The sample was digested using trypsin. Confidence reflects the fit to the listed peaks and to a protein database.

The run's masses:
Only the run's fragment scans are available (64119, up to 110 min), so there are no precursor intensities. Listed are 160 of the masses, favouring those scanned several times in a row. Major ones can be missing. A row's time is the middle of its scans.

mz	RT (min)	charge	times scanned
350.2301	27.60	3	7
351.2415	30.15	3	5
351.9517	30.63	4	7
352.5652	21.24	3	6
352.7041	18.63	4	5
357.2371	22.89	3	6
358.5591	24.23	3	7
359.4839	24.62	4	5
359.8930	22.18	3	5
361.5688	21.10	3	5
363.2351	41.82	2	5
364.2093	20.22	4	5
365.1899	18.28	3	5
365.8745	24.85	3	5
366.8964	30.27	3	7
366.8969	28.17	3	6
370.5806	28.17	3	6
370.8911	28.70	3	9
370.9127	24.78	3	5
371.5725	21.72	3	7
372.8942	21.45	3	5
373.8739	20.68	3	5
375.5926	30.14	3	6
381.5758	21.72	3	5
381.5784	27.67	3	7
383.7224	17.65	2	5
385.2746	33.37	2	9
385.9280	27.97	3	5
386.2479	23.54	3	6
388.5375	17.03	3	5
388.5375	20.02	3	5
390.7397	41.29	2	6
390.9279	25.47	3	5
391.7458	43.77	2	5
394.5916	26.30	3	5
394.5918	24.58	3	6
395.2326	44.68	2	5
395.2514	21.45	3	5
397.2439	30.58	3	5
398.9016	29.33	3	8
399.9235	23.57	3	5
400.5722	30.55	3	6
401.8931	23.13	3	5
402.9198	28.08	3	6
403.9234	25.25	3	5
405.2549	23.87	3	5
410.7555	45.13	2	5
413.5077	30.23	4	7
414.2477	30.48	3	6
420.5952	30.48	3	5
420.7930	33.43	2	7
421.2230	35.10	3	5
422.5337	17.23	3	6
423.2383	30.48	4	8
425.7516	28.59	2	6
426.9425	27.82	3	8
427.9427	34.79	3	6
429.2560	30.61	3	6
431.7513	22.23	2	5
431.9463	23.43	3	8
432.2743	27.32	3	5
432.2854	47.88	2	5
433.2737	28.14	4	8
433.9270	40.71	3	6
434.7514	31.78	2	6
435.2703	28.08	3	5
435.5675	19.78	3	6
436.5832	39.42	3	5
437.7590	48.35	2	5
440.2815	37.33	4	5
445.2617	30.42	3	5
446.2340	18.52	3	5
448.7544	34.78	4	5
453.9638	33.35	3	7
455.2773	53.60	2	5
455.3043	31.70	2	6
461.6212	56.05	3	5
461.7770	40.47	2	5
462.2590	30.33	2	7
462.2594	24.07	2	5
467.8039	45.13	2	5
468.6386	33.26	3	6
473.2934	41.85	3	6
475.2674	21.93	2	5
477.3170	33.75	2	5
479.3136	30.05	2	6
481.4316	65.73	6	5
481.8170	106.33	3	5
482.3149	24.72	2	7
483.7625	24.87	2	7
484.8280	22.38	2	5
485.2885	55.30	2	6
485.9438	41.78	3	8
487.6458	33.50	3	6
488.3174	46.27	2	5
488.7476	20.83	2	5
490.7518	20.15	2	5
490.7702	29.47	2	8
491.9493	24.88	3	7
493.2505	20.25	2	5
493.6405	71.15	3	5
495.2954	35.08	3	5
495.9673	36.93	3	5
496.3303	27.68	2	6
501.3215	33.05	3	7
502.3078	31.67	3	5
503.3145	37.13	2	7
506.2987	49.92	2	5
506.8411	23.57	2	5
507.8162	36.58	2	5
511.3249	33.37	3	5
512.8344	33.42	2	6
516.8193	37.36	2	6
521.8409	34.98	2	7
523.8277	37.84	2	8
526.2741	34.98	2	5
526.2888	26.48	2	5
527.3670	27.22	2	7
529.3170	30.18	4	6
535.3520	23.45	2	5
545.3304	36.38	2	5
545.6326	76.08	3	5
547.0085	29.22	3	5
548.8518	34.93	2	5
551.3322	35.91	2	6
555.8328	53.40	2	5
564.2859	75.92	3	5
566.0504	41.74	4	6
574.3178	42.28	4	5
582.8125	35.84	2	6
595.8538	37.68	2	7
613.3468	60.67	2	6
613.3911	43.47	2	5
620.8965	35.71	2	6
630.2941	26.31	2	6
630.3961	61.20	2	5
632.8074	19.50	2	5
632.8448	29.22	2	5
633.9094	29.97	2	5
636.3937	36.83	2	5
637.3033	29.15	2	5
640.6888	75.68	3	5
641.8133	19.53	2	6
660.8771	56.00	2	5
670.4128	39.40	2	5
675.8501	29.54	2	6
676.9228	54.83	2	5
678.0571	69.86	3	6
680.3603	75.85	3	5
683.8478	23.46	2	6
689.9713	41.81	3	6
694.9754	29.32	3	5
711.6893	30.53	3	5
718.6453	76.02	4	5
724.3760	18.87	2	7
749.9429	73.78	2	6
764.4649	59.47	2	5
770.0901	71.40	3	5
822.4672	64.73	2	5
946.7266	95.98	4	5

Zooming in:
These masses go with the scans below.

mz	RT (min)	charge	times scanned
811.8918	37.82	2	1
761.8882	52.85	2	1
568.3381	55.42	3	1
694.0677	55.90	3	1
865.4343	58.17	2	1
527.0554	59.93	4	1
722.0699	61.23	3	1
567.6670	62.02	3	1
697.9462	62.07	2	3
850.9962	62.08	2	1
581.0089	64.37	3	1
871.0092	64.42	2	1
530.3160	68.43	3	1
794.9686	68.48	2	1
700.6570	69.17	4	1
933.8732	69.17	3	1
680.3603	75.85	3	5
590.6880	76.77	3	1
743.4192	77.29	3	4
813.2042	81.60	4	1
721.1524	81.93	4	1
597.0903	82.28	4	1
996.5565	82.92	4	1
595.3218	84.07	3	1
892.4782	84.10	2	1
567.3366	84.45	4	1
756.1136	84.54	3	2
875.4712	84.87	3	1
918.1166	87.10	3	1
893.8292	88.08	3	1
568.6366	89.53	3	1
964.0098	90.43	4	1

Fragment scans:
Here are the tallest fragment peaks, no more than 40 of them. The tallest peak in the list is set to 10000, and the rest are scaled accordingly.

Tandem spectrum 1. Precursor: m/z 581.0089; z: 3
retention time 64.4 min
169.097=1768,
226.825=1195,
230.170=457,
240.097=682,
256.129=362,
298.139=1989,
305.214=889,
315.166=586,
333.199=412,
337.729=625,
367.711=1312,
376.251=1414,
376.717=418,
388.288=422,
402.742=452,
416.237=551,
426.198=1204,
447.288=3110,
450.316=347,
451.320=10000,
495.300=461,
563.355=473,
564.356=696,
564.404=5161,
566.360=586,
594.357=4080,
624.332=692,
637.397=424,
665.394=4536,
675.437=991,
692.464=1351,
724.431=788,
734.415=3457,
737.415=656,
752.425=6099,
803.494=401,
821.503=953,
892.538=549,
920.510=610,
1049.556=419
Call: (+304.21)-AAFASPAEQLK(+304.21) (secure)
Matched peaks:
451.32  y1
752.43  b5
564.40  y2
665.39  b4
594.36  b3
734.42  b5-H2O
447.29  b2
298.14  internal PAE
169.10  internal PA
376.25  b1
692.46  y3
426.20  internal PAEQ
675.44  y3-NH3
821.50  y4
305.21  cleaved tag
724.43  a5
920.51  b7
566.36  a3
892.54  y5
495.30  y6²⁺
402.74  y4-NH3²⁺
637.40  a4
1049.56  b8
803.49  y4-H2O
256.13  internal ASP

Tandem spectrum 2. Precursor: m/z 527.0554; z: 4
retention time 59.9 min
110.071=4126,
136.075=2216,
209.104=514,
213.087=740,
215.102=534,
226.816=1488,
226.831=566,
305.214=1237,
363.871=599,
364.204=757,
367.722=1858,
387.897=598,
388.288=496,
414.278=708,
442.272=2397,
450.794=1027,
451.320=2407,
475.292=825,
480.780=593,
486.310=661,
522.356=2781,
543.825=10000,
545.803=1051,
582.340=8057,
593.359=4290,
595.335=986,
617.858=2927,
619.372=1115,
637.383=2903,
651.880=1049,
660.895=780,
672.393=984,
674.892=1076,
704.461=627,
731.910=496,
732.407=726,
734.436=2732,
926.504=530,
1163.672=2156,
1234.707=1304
Call: (+304.21)-RVELFVDAHPDAK(+304.21) (secure)
Matched peaks:
582.34  b7²⁺
110.07  imm H
617.86  b8²⁺
637.38  y3
522.36  y2
734.44  y4
451.32  y1
1163.67  b7
367.72  y4²⁺
1234.71  b8
305.21  cleaved tag
619.37  y3-H2O
672.39  b3-NH3
475.29  b5²⁺
213.09  internal PD
215.10  internal VD
209.10  internal AH

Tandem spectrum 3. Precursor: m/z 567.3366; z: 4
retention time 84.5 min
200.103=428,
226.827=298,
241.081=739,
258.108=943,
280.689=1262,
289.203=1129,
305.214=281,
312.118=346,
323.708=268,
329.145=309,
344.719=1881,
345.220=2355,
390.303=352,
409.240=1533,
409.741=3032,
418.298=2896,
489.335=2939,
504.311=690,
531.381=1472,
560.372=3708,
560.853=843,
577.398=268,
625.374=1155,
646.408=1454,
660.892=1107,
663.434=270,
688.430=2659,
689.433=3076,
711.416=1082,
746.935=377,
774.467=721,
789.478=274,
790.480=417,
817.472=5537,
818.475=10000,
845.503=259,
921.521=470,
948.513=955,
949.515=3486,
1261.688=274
Call: (+304.21)-LIDQATAEIVETAK(+304.21)R (secure)
Matched peaks:
418.30  b1
531.38  b2
646.41  b3
625.37  y8²⁺
660.89  y9²⁺
711.42  y10²⁺
560.85  y7²⁺
774.47  b4
504.31  y6²⁺
746.94  y11²⁺
390.30  a1
226.83  y3³⁺
305.21  cleaved tag
845.50  b5

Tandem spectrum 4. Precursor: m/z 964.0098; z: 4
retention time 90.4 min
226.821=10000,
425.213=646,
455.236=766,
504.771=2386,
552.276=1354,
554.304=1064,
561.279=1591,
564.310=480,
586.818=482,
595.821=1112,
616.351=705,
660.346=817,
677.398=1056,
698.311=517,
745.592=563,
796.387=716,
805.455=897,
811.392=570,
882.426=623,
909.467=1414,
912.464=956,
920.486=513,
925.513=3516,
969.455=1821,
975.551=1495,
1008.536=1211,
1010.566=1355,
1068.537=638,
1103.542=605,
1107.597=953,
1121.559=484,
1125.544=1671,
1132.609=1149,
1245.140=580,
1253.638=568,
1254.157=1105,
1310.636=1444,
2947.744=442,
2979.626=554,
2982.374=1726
Call: (+304.21)-QMLQDNSLLNENEAVPVVLPLVSWQDRVEGR (probable)
Matched peaks:
925.51  y16²⁺
1010.57  y18²⁺
677.40  b3
805.46  b4
616.35  y5
1103.54  b7-H2O
1245.14  y22-NH3²⁺
1253.64  y22²⁺
920.49  b5
1121.56  b7
564.31  b2
Looks chimeric with: (+304.21)-EM(+15.99)GTGLVVTELMGQGVSAITGDYSR (3+, m/z 964.48): y3 425.21, y6 698.31, y7 811.39, y8 882.43, b6 909.47, y9 969.46, b7 1008.54, b8 1107.60, y11 1125.54, y13 1310.64

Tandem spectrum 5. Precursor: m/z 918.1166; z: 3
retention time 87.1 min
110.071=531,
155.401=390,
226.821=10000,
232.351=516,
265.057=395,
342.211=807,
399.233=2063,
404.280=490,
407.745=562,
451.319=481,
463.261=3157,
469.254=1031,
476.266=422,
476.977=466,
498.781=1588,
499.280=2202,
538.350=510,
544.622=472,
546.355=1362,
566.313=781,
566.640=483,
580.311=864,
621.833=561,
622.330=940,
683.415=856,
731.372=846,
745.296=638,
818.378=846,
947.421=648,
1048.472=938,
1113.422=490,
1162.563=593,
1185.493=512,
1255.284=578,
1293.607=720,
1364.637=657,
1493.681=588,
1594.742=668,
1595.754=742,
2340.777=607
Call: (+304.21)-LQHNQAYTEAMLTEYADFFR (secure)
Matched peaks:
463.26  b5²⁺
399.23  b4²⁺
498.78  b6²⁺
546.36  b2
469.25  y3
1048.47  y8
580.31  b7²⁺
683.42  b3
818.38  y6
342.21  b3²⁺
947.42  y7
621.83  b8-H2O²⁺
110.07  imm H

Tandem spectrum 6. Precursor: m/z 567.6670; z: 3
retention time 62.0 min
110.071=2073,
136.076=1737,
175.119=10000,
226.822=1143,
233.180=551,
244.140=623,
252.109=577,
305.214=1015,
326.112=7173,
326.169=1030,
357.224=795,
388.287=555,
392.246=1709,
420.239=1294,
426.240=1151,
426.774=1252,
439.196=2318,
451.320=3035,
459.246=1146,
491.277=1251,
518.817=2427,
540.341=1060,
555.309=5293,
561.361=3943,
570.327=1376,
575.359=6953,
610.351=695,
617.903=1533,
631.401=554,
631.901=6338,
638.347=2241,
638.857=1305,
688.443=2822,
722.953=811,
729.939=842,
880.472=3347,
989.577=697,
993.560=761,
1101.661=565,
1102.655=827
Call: (+304.21)-DK(+304.21)PSLIIC(+47.98)R (probable)
Matched peaks:
175.12  y1
326.11  y2
575.36  b5²⁺
631.90  b6²⁺
688.44  b7²⁺
518.82  b4²⁺
439.20  y3
392.25  a1
420.24  b1
426.77  b2²⁺
305.21  cleaved tag

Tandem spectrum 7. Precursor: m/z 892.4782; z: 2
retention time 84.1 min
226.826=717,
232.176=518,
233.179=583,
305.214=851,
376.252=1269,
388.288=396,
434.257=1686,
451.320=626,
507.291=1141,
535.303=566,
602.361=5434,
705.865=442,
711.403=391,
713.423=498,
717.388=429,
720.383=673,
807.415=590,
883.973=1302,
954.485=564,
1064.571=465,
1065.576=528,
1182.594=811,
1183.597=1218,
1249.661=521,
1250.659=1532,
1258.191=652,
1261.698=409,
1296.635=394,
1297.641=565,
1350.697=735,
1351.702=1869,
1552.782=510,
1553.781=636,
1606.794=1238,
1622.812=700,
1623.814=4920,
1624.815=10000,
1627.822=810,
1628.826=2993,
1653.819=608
Call: (+304.21)-ETGQSFLDNILSR (secure)
Matched peaks:
602.36  y5
434.26  b1
883.97  prec-NH3²⁺
305.21  cleaved tag
1182.59  b8
1350.70  y12
720.38  b4
807.42  b5
535.30  b2
1297.64  b9 isotope
954.49  b6
1065.58  y9 isotope
1249.66  y11
1064.57  y9
717.39  y6
1296.64  b9

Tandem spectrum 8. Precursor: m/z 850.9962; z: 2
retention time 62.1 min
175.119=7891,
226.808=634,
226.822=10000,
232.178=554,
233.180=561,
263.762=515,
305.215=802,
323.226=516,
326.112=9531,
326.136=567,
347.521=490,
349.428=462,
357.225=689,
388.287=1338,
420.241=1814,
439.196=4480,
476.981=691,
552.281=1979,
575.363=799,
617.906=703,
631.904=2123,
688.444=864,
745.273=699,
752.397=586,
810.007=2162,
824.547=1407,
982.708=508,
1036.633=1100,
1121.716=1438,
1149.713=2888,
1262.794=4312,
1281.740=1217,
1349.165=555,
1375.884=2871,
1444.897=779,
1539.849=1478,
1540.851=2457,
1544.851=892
The same neutral mass as scan 6, at another charge and at about the same time. Recurring here: that scan's b1, b5²⁺, b6²⁺, b7²⁺, y1, y2 and y3.
Call: (+304.21)-DK(+304.21)PSLIIC(+47.98)R (probable)
Matched peaks:
326.11  y2
175.12  y1
439.20  y3
1262.79  b6
1149.71  b5
1375.88  b7
631.90  b6²⁺
552.28  y4
420.24  b1
1121.72  a5
824.55  a2
1281.74  y8
1036.63  b4
688.44  b7²⁺
305.22  cleaved tag
575.36  b5²⁺
752.40  y6

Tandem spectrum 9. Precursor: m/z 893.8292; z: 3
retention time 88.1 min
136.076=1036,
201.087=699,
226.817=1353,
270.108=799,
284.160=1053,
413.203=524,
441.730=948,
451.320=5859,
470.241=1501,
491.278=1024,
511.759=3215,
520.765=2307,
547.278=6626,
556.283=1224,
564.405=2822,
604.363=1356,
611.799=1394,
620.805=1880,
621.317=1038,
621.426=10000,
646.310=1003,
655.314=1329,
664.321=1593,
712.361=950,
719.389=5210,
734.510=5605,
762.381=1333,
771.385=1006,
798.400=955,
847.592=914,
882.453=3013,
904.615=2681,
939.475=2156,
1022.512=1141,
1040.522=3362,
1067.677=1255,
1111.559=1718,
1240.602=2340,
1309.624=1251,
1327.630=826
Call: (+304.21)-ADIDYGTAESLTAYGIIGLK(+304.21) (secure)
Matched peaks:
621.43  y3
451.32  y1
734.51  y4
719.39  b4
1040.52  b7
882.45  b5
564.41  y2
904.62  y6
1240.60  b9
939.48  b6
1111.56  b8
604.36  b3
1067.68  y7
1309.62  b10-H2O
1022.51  b7-H2O
136.08  imm Y
491.28  b2
847.59  y5
1327.63  b10
201.09  internal AE

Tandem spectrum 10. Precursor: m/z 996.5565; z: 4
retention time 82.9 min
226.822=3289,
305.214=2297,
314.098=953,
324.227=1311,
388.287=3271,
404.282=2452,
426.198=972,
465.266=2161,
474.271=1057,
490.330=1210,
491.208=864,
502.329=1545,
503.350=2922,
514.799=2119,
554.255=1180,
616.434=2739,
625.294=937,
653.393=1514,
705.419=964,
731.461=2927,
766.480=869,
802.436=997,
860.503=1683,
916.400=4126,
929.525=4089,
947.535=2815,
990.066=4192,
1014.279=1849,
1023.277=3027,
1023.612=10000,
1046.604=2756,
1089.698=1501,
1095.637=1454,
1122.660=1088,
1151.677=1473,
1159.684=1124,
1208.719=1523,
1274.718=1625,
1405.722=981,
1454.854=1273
Call: (+304.21)-VVIDESVIDGQSK(+304.21)PLLIYGK(+304.21)PEAQQASGE (secure)
Matched peaks:
1023.61  b20³⁺ isotope
990.07  b13²⁺
916.40  y9
929.53  b6-H2O
1023.28  b20³⁺
731.46  b4
503.35  b2
947.54  b6
1046.60  b7
616.43  b3
404.28  b1
305.21  cleaved tag
860.50  b5
1274.72  b9
653.39  internal YGK(+304.21)
1151.68  b16²⁺
324.23  internal PLL
490.33  internal GK(+304.21)
554.26  internal PEAQQ
1159.68  b8
1405.72  y11
426.20  internal PEAQ
705.42  internal GQSK(+304.21)
625.29  internal PEAQQA
766.48  internal IYGK(+304.21)
491.21  y5

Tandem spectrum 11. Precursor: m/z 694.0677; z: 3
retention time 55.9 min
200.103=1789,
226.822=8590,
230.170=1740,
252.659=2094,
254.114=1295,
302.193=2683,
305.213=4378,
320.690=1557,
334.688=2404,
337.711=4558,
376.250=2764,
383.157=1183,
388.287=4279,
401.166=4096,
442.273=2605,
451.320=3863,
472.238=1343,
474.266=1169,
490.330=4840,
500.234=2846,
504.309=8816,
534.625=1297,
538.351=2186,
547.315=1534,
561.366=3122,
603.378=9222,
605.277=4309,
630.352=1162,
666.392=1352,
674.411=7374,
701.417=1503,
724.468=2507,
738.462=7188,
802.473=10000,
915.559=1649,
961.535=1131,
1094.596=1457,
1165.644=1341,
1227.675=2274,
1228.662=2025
Call: (+304.21)-AQVAQIAGK(+304.21)PSSEVS (secure)
Matched peaks:
802.47  b5
603.38  b3
504.31  b2
674.41  b4
738.46  b9²⁺
490.33  internal GK(+304.21)
305.21  cleaved tag
605.28  y6
401.17  internal PSSE
561.37  internal AGK(+304.21)
500.23  internal PSSEV
376.25  b1
200.10  internal AQ
915.56  b6
1094.60  y8
1165.64  y9

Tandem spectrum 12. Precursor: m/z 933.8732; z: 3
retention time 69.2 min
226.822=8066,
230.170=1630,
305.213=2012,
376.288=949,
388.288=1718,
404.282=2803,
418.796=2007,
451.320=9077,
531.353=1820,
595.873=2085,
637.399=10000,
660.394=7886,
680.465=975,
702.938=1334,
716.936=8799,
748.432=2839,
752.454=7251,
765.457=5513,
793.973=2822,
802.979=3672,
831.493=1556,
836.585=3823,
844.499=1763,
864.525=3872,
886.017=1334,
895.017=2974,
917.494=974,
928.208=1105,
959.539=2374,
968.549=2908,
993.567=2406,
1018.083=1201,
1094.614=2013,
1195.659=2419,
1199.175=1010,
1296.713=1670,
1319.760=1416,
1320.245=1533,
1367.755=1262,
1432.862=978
Call: (+304.21)-VK(+304.21)PQEELATTTEVQWK(+304.21) (secure)
Matched peaks:
637.40  y2
451.32  y1
716.94  b7²⁺
660.39  b6²⁺
752.45  b8²⁺
765.46  y3
864.53  y4
836.59  b2
802.98  b9²⁺
895.02  b11-H2O²⁺
968.55  b12²⁺
748.43  y3-NH3
793.97  b9-H2O²⁺
404.28  b1
1195.66  y7
993.57  y5
959.54  b12-H2O²⁺
595.87  b5²⁺
1094.61  y6
305.21  cleaved tag
418.80  b2²⁺
531.35  b4²⁺
844.50  b10-H2O²⁺
1296.71  y8
1367.76  y9
1018.08  b13²⁺
1432.86  b7
376.29  a1

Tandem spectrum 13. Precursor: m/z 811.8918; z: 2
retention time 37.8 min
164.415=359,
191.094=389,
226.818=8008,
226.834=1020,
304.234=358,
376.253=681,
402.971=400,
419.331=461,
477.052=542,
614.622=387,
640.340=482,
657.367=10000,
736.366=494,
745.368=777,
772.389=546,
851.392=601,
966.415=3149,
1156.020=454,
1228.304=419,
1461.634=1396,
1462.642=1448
Call: (+304.21)-AC(+57.02)AEDDPQLSGR (probable)
Matched peaks:
657.37  y6
966.42  b6
376.25  b1
851.39  b5
772.39  y7
736.37  b4
640.34  y6-NH3

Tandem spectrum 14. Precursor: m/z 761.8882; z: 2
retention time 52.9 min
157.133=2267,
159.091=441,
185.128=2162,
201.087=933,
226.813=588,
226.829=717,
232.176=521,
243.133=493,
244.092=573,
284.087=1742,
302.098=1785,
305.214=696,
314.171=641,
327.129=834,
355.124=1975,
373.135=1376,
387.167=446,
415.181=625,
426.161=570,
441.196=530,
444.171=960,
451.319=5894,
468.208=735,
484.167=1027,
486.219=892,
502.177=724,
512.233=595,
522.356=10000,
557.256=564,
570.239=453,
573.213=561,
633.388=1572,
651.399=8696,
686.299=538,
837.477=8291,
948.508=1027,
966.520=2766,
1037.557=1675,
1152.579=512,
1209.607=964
Call: ALEGDAEWEAK(+304.21) (secure)
Matched peaks:
522.36  y2
651.40  y3
837.48  y4
451.32  y1
966.52  y5
157.13  a2
185.13  b2
302.10  internal EGD
284.09  internal EGD-H2O
1037.56  y6
633.39  y3-H2O
373.14  internal EGDA
948.51  y5-H2O
1209.61  y8
201.09  internal AE
486.22  b5
468.21  b5-H2O
305.21  cleaved tag
314.17  b3
415.18  internal LEGD
244.09  internal GDA
557.26  b6
686.30  b7
1152.58  y7
243.13  internal LE
387.17  internal AEW
159.09  imm W

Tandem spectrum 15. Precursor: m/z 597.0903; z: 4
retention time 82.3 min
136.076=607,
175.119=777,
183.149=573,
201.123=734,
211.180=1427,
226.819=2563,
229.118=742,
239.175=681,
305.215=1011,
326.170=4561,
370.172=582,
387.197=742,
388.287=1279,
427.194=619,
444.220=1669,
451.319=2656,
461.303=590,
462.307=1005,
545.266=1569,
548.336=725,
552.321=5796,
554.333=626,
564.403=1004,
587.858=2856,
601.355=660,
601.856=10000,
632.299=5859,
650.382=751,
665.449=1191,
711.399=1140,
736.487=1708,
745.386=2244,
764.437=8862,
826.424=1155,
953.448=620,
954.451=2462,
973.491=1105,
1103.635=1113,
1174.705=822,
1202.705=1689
Call: (+304.21)-RIEELTGVPIDIISTGPDR (secure)
Matched peaks:
601.86  b8²⁺
764.44  b11²⁺
632.30  y6
552.32  b7²⁺
326.17  internal PID
745.39  y7
1202.71  b8
444.22  y4
545.27  y5
1103.64  b7
973.49  y9
305.22  cleaved tag
1174.71  a8
175.12  y1
650.38  b9²⁺
229.12  internal ID
387.20  y3
201.12  internal IS
427.19  y4-NH3
370.17  y3-NH3

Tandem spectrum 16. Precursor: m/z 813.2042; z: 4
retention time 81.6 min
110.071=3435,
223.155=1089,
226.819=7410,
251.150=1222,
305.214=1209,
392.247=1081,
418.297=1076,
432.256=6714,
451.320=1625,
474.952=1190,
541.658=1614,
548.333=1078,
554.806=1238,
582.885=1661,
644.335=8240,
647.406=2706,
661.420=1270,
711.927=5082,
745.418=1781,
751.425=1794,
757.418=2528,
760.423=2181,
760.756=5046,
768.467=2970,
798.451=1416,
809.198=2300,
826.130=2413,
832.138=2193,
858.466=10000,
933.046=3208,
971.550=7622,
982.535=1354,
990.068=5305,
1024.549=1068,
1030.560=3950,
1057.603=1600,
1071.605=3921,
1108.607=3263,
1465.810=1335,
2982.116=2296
Call: (+304.21)-SVGIAK(+304.21)EEISLENYHLTLPDGSLR (secure)
Matched peaks:
858.47  y8
644.34  y6
971.55  y9
432.26  y4
990.07  b13²⁺
711.93  b8²⁺
760.76  b15³⁺ isotope
1071.61  b14²⁺
110.07  imm H
1108.61  y10
933.05  b12²⁺
768.47  b9²⁺
647.41  b7²⁺
757.42  y7
760.42  b15³⁺
582.89  b6²⁺
661.42  b4
554.81  y10²⁺
251.15  internal HL
305.21  cleaved tag
223.16  internal HL-CO
392.25  b1
548.33  b3

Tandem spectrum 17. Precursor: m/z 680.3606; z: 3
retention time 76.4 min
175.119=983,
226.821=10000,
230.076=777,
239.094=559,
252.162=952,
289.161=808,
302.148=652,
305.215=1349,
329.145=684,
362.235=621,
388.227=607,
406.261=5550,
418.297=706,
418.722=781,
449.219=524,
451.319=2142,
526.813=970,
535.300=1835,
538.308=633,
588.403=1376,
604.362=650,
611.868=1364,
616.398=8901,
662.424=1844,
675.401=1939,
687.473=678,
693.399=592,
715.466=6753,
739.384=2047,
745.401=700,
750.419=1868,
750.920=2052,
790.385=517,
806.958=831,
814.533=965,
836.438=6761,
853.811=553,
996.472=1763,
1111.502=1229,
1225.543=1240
Call: (+304.21)-TPIVVNDC(+57.02)PGFFVNR (secure)
Matched peaks:
616.40  b3
836.44  y7
715.47  b4
406.26  b1
739.38  y6
535.30  y4
996.47  y8
588.40  a3
305.22  cleaved tag
1225.54  y10
1111.50  y9
175.12  y1
814.53  b5
289.16  y2
418.72  y7²⁺
230.08  internal ND
329.15  internal VND
687.47  a4
302.15  internal PGF
388.23  y3
449.22  internal PGFF

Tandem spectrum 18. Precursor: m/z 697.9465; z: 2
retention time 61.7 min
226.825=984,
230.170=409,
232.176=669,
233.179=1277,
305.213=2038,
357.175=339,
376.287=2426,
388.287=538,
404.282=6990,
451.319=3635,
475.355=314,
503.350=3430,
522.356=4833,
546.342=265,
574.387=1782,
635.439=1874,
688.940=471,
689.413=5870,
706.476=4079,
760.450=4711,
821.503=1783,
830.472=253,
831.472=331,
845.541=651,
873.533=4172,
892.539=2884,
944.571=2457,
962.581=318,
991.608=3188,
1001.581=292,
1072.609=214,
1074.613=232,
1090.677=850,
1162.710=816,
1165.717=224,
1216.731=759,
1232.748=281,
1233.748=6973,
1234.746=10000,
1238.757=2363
Call: (+304.21)-VVADAIAK(+304.21) (secure)
Matched peaks:
404.28  b1
689.41  b4
522.36  y2
760.45  b5
873.53  b6
706.48  y4
451.32  y1
503.35  b2
991.61  y7
892.54  y6
944.57  b7
376.29  a1
305.21  cleaved tag
635.44  y3
821.50  y5
574.39  b3
845.54  a6
688.94  prec-H2O²⁺
357.18  internal VADA
475.36  a2

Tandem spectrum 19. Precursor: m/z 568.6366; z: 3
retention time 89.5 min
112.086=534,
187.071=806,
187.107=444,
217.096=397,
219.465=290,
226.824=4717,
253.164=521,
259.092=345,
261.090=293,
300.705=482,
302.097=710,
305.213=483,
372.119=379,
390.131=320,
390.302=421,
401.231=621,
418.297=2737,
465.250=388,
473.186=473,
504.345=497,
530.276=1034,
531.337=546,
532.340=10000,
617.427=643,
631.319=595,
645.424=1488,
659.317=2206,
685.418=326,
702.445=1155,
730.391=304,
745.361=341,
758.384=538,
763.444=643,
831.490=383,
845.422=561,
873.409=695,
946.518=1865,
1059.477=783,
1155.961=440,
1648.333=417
Call: no reliable match

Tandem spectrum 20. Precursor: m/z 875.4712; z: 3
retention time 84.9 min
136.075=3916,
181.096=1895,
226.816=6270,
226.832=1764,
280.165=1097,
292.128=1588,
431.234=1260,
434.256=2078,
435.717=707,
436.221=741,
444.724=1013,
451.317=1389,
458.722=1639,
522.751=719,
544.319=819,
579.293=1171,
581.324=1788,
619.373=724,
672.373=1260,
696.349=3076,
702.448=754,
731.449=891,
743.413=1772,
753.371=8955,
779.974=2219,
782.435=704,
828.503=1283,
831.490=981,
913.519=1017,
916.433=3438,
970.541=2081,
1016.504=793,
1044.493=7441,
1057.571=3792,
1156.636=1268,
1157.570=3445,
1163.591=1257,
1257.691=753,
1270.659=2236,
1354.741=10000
Call: (+304.21)-EFN(+0.98)GYQIIPTVSGGLAQIQQR (secure)
Matched peaks:
1354.74  y13
753.37  b4
1044.49  b6
136.08  imm Y
1057.57  y10
1157.57  b7
916.43  b5
696.35  b3
1270.66  b8
970.54  y9
434.26  b1
581.32  b2
743.41  y6
292.13  internal YQ
1156.64  y11
431.23  y3
672.37  y5
913.52  y8
544.32  y4
1016.50  a6
1257.69  y12

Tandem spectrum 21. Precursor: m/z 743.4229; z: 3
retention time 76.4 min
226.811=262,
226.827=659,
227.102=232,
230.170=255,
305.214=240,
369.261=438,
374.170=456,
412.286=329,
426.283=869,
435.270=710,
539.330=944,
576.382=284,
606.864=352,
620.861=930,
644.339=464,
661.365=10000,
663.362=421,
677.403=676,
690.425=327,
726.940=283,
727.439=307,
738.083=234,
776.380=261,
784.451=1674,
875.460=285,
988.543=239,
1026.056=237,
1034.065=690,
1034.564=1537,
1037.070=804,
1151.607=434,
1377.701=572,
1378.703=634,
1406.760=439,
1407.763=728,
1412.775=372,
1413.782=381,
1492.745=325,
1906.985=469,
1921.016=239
Call: (+304.21)-K(+304.21)NPEYLVDPEFLR (secure)
Matched peaks:
661.37  y5
784.45  b8²⁺
539.33  b4²⁺
620.86  b5²⁺
426.28  b2²⁺
435.27  y3
677.40  b6²⁺
1378.70  y11 isotope
1377.70  y11
644.34  y5-NH3
374.17  internal PEF
369.26  b1²⁺
1151.61  y9
727.44  b7²⁺ isotope
875.46  y7
726.94  b7²⁺
305.21  cleaved tag
988.54  y8
227.10  internal PE

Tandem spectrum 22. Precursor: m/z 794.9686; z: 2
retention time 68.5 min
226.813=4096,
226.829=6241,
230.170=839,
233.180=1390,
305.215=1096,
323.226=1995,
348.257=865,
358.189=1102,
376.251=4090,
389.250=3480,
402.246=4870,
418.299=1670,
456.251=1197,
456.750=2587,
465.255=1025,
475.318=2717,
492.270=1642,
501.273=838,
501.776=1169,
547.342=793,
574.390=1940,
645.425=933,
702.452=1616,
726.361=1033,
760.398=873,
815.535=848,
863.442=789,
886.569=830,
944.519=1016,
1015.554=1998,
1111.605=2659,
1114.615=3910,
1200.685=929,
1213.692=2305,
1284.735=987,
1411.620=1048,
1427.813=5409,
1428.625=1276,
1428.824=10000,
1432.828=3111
Call: (+304.21)-AVVAGLAQADTLR (secure)
Matched peaks:
376.25  b1
1114.62  y11
389.25  y3
475.32  b2
1213.69  y12
1015.55  y10
574.39  b3
702.45  b5
305.22  cleaved tag
944.52  y9
645.43  b4
1200.69  b10
348.26  a1
815.54  b6
886.57  b7

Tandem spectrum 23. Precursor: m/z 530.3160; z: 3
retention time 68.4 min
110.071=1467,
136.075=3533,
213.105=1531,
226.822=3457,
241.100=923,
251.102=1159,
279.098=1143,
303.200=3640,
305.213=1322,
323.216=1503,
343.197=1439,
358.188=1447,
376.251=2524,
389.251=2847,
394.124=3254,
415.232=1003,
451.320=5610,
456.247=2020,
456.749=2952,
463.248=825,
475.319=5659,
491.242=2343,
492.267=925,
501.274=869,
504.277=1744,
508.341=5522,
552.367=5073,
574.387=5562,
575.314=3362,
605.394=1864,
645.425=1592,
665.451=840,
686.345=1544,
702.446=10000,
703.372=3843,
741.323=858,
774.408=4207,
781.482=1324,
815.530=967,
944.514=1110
Same neutral mass as scan 22, in a different charge state and at about the same time. Recurring here: scan 22's b1, b2, b3, b4, b5, b6, y3 and y9.
Call: (+304.21)-AVVAGLAQADTLR (secure)
Matched peaks:
702.45  b5
475.32  b2
574.39  b3
774.41  y7
703.37  y6
575.31  y5
389.25  y3
376.25  b1
504.28  y4
645.43  b4
686.35  y6-NH3
305.21  cleaved tag
944.51  y9
815.53  b6

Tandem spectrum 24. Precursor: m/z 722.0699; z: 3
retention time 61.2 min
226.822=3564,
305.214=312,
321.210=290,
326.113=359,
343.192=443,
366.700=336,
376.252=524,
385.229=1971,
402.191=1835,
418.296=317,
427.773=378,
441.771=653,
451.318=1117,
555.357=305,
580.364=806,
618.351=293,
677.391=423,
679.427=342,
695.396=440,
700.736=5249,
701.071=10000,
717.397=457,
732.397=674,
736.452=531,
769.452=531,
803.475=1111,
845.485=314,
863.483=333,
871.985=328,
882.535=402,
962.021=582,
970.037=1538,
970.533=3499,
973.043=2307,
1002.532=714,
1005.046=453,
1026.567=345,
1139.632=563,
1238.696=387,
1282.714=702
Call: (+304.21)-AQNNIVNM(+15.99)RPYALALR (probable)
Matched peaks:
701.07  prec-CH4SO³⁺ isotope
700.74  prec-CH4SO³⁺
803.48  y7
732.40  b4
376.25  b1
845.49  b5
305.21  cleaved tag
618.35  b3

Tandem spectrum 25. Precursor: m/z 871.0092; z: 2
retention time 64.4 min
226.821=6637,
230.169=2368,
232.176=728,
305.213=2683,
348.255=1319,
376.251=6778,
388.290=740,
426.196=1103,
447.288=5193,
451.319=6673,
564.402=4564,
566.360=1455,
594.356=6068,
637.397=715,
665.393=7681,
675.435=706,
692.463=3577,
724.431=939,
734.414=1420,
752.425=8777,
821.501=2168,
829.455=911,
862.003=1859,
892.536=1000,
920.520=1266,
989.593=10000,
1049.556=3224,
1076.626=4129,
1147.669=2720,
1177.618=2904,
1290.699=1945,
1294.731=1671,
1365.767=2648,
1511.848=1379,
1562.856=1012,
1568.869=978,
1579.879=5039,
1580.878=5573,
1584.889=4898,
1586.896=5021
The same neutral mass as scan 1, in a different charge state and at about the same time. Recurring here: scan 1's b5, b7, b8, y1, y2, y3, y4 and y5.
Call: (+304.21)-AAFASPAEQLK(+304.21) (secure)
Matched peaks:
989.59  y6
752.43  b5
665.39  b4
376.25  b1
451.32  y1
594.36  b3
447.29  b2
564.40  y2
1076.63  y7
692.46  y3
1049.56  b8
1177.62  b9
1147.67  y8
305.21  cleaved tag
1365.77  y10
821.50  y4
1290.70  b10
862.00  prec-H2O²⁺
1294.73  y9
566.36  a3
734.41  b5-H2O
348.26  a1
920.52  b7
426.20  internal PAEQ
892.54  y5
724.43  a5
637.40  a4
675.44  y3-NH3

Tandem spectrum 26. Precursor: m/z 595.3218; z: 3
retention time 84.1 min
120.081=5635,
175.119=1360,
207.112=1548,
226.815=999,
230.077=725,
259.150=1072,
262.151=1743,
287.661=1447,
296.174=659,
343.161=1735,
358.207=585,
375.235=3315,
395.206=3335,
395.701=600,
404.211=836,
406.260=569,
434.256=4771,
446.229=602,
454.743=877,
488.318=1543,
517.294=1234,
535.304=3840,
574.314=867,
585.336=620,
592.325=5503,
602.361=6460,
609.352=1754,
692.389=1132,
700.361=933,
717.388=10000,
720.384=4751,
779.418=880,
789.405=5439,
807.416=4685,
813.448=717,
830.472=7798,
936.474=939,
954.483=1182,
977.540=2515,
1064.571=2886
Same neutral mass as scan 7, at another charge and at about the same time. Shared peaks include scan 7's b1, b2, b4, b5, b6, y5, y6 and y9.
Call: (+304.21)-ETGQSFLDNILSR (secure)
Matched peaks:
717.39  y6
830.47  y7
602.36  y5
120.08  imm F
592.33  b3
789.41  b5-H2O
434.26  b1
720.38  b4
807.42  b5
535.30  b2
375.24  y3
1064.57  y9
977.54  y8
262.15  y2
343.16  internal LDN
488.32  y4
175.12  y1
517.29  b2-H2O
954.48  b6
692.39  a4
936.47  b6-H2O
700.36  y6-NH3
779.42  a5
574.31  b3-H2O
230.08  internal DN
813.45  y7-NH3
585.34  y5-NH3
358.21  y3-NH3
406.26  a1

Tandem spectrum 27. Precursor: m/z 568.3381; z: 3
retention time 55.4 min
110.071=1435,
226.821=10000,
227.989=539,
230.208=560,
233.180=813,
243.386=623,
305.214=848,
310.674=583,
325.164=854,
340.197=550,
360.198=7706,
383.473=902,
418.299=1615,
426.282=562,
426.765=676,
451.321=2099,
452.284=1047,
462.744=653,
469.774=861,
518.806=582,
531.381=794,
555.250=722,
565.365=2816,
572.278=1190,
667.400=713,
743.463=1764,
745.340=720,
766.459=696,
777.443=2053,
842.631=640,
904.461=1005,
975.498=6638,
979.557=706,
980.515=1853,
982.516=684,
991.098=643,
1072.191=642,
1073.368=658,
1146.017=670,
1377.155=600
Call: (+304.21)-LLPDHGVSEK(+304.21) (secure)
Matched peaks:
451.32  y1
743.46  b4
418.30  b1
110.07  imm H
305.21  cleaved tag
531.38  b2
667.40  y3
766.46  y4
518.81  b7²⁺

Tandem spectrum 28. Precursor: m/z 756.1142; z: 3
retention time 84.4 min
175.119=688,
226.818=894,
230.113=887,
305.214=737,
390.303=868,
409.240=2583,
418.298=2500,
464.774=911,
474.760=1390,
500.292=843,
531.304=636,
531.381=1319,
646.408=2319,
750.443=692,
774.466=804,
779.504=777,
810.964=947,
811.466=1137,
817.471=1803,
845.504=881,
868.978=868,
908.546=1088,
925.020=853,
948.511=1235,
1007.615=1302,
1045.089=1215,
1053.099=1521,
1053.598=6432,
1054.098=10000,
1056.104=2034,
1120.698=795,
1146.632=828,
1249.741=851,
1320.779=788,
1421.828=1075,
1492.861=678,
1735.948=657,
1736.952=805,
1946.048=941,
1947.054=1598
Same neutral mass as scan 3, in a different charge state and at about the same time. The peaks in common include scan 3's b1, b2, b3, b4 and b5.
Call: (+304.21)-LIDQATAEIVETAK(+304.21)R (secure)
Matched peaks:
418.30  b1
646.41  b3
531.38  b2
1007.62  y6
811.47  y12²⁺ isotope
908.55  y5
1421.83  y10
810.96  y12²⁺
845.50  b5
390.30  a1
925.02  y14²⁺
1249.74  y8
1146.63  b8
1736.95  y13 isotope
774.47  b4
1120.70  y7
1320.78  y9
779.50  y4
305.21  cleaved tag
750.44  prec-NH3³⁺
175.12  y1
1492.86  y11
1735.95  y13

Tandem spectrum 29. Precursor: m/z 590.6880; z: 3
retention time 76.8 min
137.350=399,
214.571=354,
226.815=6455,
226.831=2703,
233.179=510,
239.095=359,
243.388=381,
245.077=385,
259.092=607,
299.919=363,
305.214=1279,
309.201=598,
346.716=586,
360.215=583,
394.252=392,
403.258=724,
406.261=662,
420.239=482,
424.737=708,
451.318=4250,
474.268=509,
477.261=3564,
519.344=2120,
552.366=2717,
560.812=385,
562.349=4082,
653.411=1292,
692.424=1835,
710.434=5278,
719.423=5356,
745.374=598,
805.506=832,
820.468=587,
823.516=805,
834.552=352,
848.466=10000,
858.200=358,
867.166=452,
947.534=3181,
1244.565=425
Call: (+304.21)-TLAQ(+0.98)EVLGTTK(+304.21) (secure)
Matched peaks:
848.47  b5
719.42  b4
710.43  y4
451.32  y1
947.53  b6
552.37  y2
519.34  b2
692.42  y4-H2O
653.41  y3
305.21  cleaved tag
805.51  y5-H2O
823.52  y5
403.26  y5-H2O²⁺
406.26  b1
259.09  internal Q(+0.98)E
820.47  a5
346.72  y4-H2O²⁺

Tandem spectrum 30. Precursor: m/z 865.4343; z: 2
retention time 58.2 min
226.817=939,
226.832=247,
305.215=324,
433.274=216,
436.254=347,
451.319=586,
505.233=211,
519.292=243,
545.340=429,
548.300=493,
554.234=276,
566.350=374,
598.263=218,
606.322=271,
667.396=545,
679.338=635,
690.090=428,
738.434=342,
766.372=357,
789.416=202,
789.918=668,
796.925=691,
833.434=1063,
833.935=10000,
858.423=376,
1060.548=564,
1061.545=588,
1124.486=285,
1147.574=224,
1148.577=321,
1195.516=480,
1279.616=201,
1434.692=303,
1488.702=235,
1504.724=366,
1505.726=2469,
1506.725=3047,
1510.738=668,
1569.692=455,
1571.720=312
Call: (+304.21)-MM(+15.99)SPMSAEATVVR (favoured) / (+304.21)-M(+15.99)MSPMSAEATVVR (outside chance)
Matched peaks for the first candidate:
833.43  prec-CH4SO²⁺
1061.55  y10 isotope
1060.55  y10
545.34  y5
436.25  b1
305.22  cleaved tag
606.32  b3-CH4SO
519.29  b2-CH4SO
1147.57  y11
Looks chimeric with: (+304.21)-QDMSNEDAFVDGDGAATDK(+304.21) (3+, m/z 865.41): y1 451.32, b2 548.30, y2 566.35, y3 667.40, b3 679.34, y4 738.43, b4 766.37, b7 1124.49, b8 1195.52

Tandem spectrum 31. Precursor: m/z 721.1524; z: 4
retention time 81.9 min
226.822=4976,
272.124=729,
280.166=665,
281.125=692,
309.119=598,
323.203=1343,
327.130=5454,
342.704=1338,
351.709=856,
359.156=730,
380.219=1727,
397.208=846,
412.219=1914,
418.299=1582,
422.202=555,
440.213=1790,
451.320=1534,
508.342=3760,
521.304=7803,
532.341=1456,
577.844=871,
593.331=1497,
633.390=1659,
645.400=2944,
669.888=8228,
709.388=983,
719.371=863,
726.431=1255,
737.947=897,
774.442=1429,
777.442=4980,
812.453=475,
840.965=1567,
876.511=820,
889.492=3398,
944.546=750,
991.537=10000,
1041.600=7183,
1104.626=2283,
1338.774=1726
Call: (+304.21)-LNTSGVDLPGGDLPSLPGIEHGK(+304.21) (secure)
Matched peaks:
991.54  b7
669.89  y10²⁺
521.30  y7²⁺
1041.60  y7
327.13  internal PGGD
777.44  b5
508.34  y2
889.49  y15²⁺
645.40  y3
1104.63  b8
440.21  internal PGGDL
1338.77  y10
633.39  b3
418.30  b1
840.97  y14²⁺
451.32  y1
593.33  y15³⁺
532.34  b2
774.44  y4
323.20  y3²⁺
726.43  y11²⁺
577.84  y8²⁺
397.21  internal PGIE
876.51  b6
944.55  y6
359.16  internal SGVD
272.12  internal GVD
812.45  y13²⁺

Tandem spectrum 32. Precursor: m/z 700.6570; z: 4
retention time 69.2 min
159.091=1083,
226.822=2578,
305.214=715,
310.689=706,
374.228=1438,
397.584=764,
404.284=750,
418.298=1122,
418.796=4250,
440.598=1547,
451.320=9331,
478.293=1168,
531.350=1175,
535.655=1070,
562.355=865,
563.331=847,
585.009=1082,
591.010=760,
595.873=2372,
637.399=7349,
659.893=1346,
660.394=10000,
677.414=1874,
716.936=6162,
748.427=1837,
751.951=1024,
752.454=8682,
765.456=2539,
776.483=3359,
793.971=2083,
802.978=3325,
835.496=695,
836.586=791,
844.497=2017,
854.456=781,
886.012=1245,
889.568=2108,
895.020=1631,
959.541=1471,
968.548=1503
Same neutral mass as scan 12, in a different charge state and at about the same time. The peaks in common include that scan's b6²⁺, b7²⁺, b8²⁺, b9²⁺, b12²⁺, y1, y2 and y3.
Call: (+304.21)-VK(+304.21)PQEELATTTEVQWK(+304.21) (secure)
Matched peaks:
660.39  b6²⁺
451.32  y1
752.45  b8²⁺
637.40  y2
716.94  b7²⁺
418.80  b2²⁺
802.98  b9²⁺
765.46  y3
595.87  b5²⁺
793.97  b9-H2O²⁺
844.50  b10-H2O²⁺
748.43  y3-NH3
895.02  b11-H2O²⁺
968.55  b12²⁺
959.54  b12-H2O²⁺
531.35  b4²⁺
159.09  imm W
836.59  b2
404.28  b1
305.21  cleaved tag
310.69  y2-NH3²⁺

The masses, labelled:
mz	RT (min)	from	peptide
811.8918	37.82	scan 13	(+304.21)-AC(+57.02)AEDDPQLSGR
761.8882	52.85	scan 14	ALEGDAEWEAK(+304.21)
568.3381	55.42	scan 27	(+304.21)-LLPDHGVSEK(+304.21)
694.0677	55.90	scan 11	(+304.21)-AQVAQIAGK(+304.21)PSSEVS
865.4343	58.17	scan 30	(+304.21)-MM(+15.99)SPMSAEATVVR (site uncertain)
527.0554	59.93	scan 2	(+304.21)-RVELFVDAHPDAK(+304.21)
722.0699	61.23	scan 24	(+304.21)-AQNNIVNM(+15.99)RPYALALR
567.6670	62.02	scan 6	(+304.21)-DK(+304.21)PSLIIC(+47.98)R
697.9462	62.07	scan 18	(+304.21)-VVADAIAK(+304.21)
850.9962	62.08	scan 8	(+304.21)-DK(+304.21)PSLIIC(+47.98)R
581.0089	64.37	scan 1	(+304.21)-AAFASPAEQLK(+304.21)
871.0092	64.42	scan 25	(+304.21)-AAFASPAEQLK(+304.21)
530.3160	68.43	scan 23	(+304.21)-AVVAGLAQADTLR
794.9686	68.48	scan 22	(+304.21)-AVVAGLAQADTLR
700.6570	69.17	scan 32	(+304.21)-VK(+304.21)PQEELATTTEVQWK(+304.21)
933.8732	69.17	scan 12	(+304.21)-VK(+304.21)PQEELATTTEVQWK(+304.21)
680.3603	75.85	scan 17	(+304.21)-TPIVVNDC(+57.02)PGFFVNR
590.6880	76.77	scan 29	(+304.21)-TLAQ(+0.98)EVLGTTK(+304.21)
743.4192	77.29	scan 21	(+304.21)-K(+304.21)NPEYLVDPEFLR
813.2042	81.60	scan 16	(+304.21)-SVGIAK(+304.21)EEISLENYHLTLPDGSLR
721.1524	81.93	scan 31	(+304.21)-LNTSGVDLPGGDLPSLPGIEHGK(+304.21)
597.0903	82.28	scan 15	(+304.21)-RIEELTGVPIDIISTGPDR
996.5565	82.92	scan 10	(+304.21)-VVIDESVIDGQSK(+304.21)PLLIYGK(+304.21)PEAQQASGE
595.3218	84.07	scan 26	(+304.21)-ETGQSFLDNILSR
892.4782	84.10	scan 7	(+304.21)-ETGQSFLDNILSR
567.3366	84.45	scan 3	(+304.21)-LIDQATAEIVETAK(+304.21)R
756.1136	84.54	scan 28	(+304.21)-LIDQATAEIVETAK(+304.21)R
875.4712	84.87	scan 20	(+304.21)-EFN(+0.98)GYQIIPTVSGGLAQIQQR
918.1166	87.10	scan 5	(+304.21)-LQHNQAYTEAMLTEYADFFR
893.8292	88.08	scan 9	(+304.21)-ADIDYGTAESLTAYGIIGLK(+304.21)
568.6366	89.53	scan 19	no label
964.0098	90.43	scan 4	(+304.21)-QMLQDNSLLNENEAVPVVLPLVSWQDRVEGR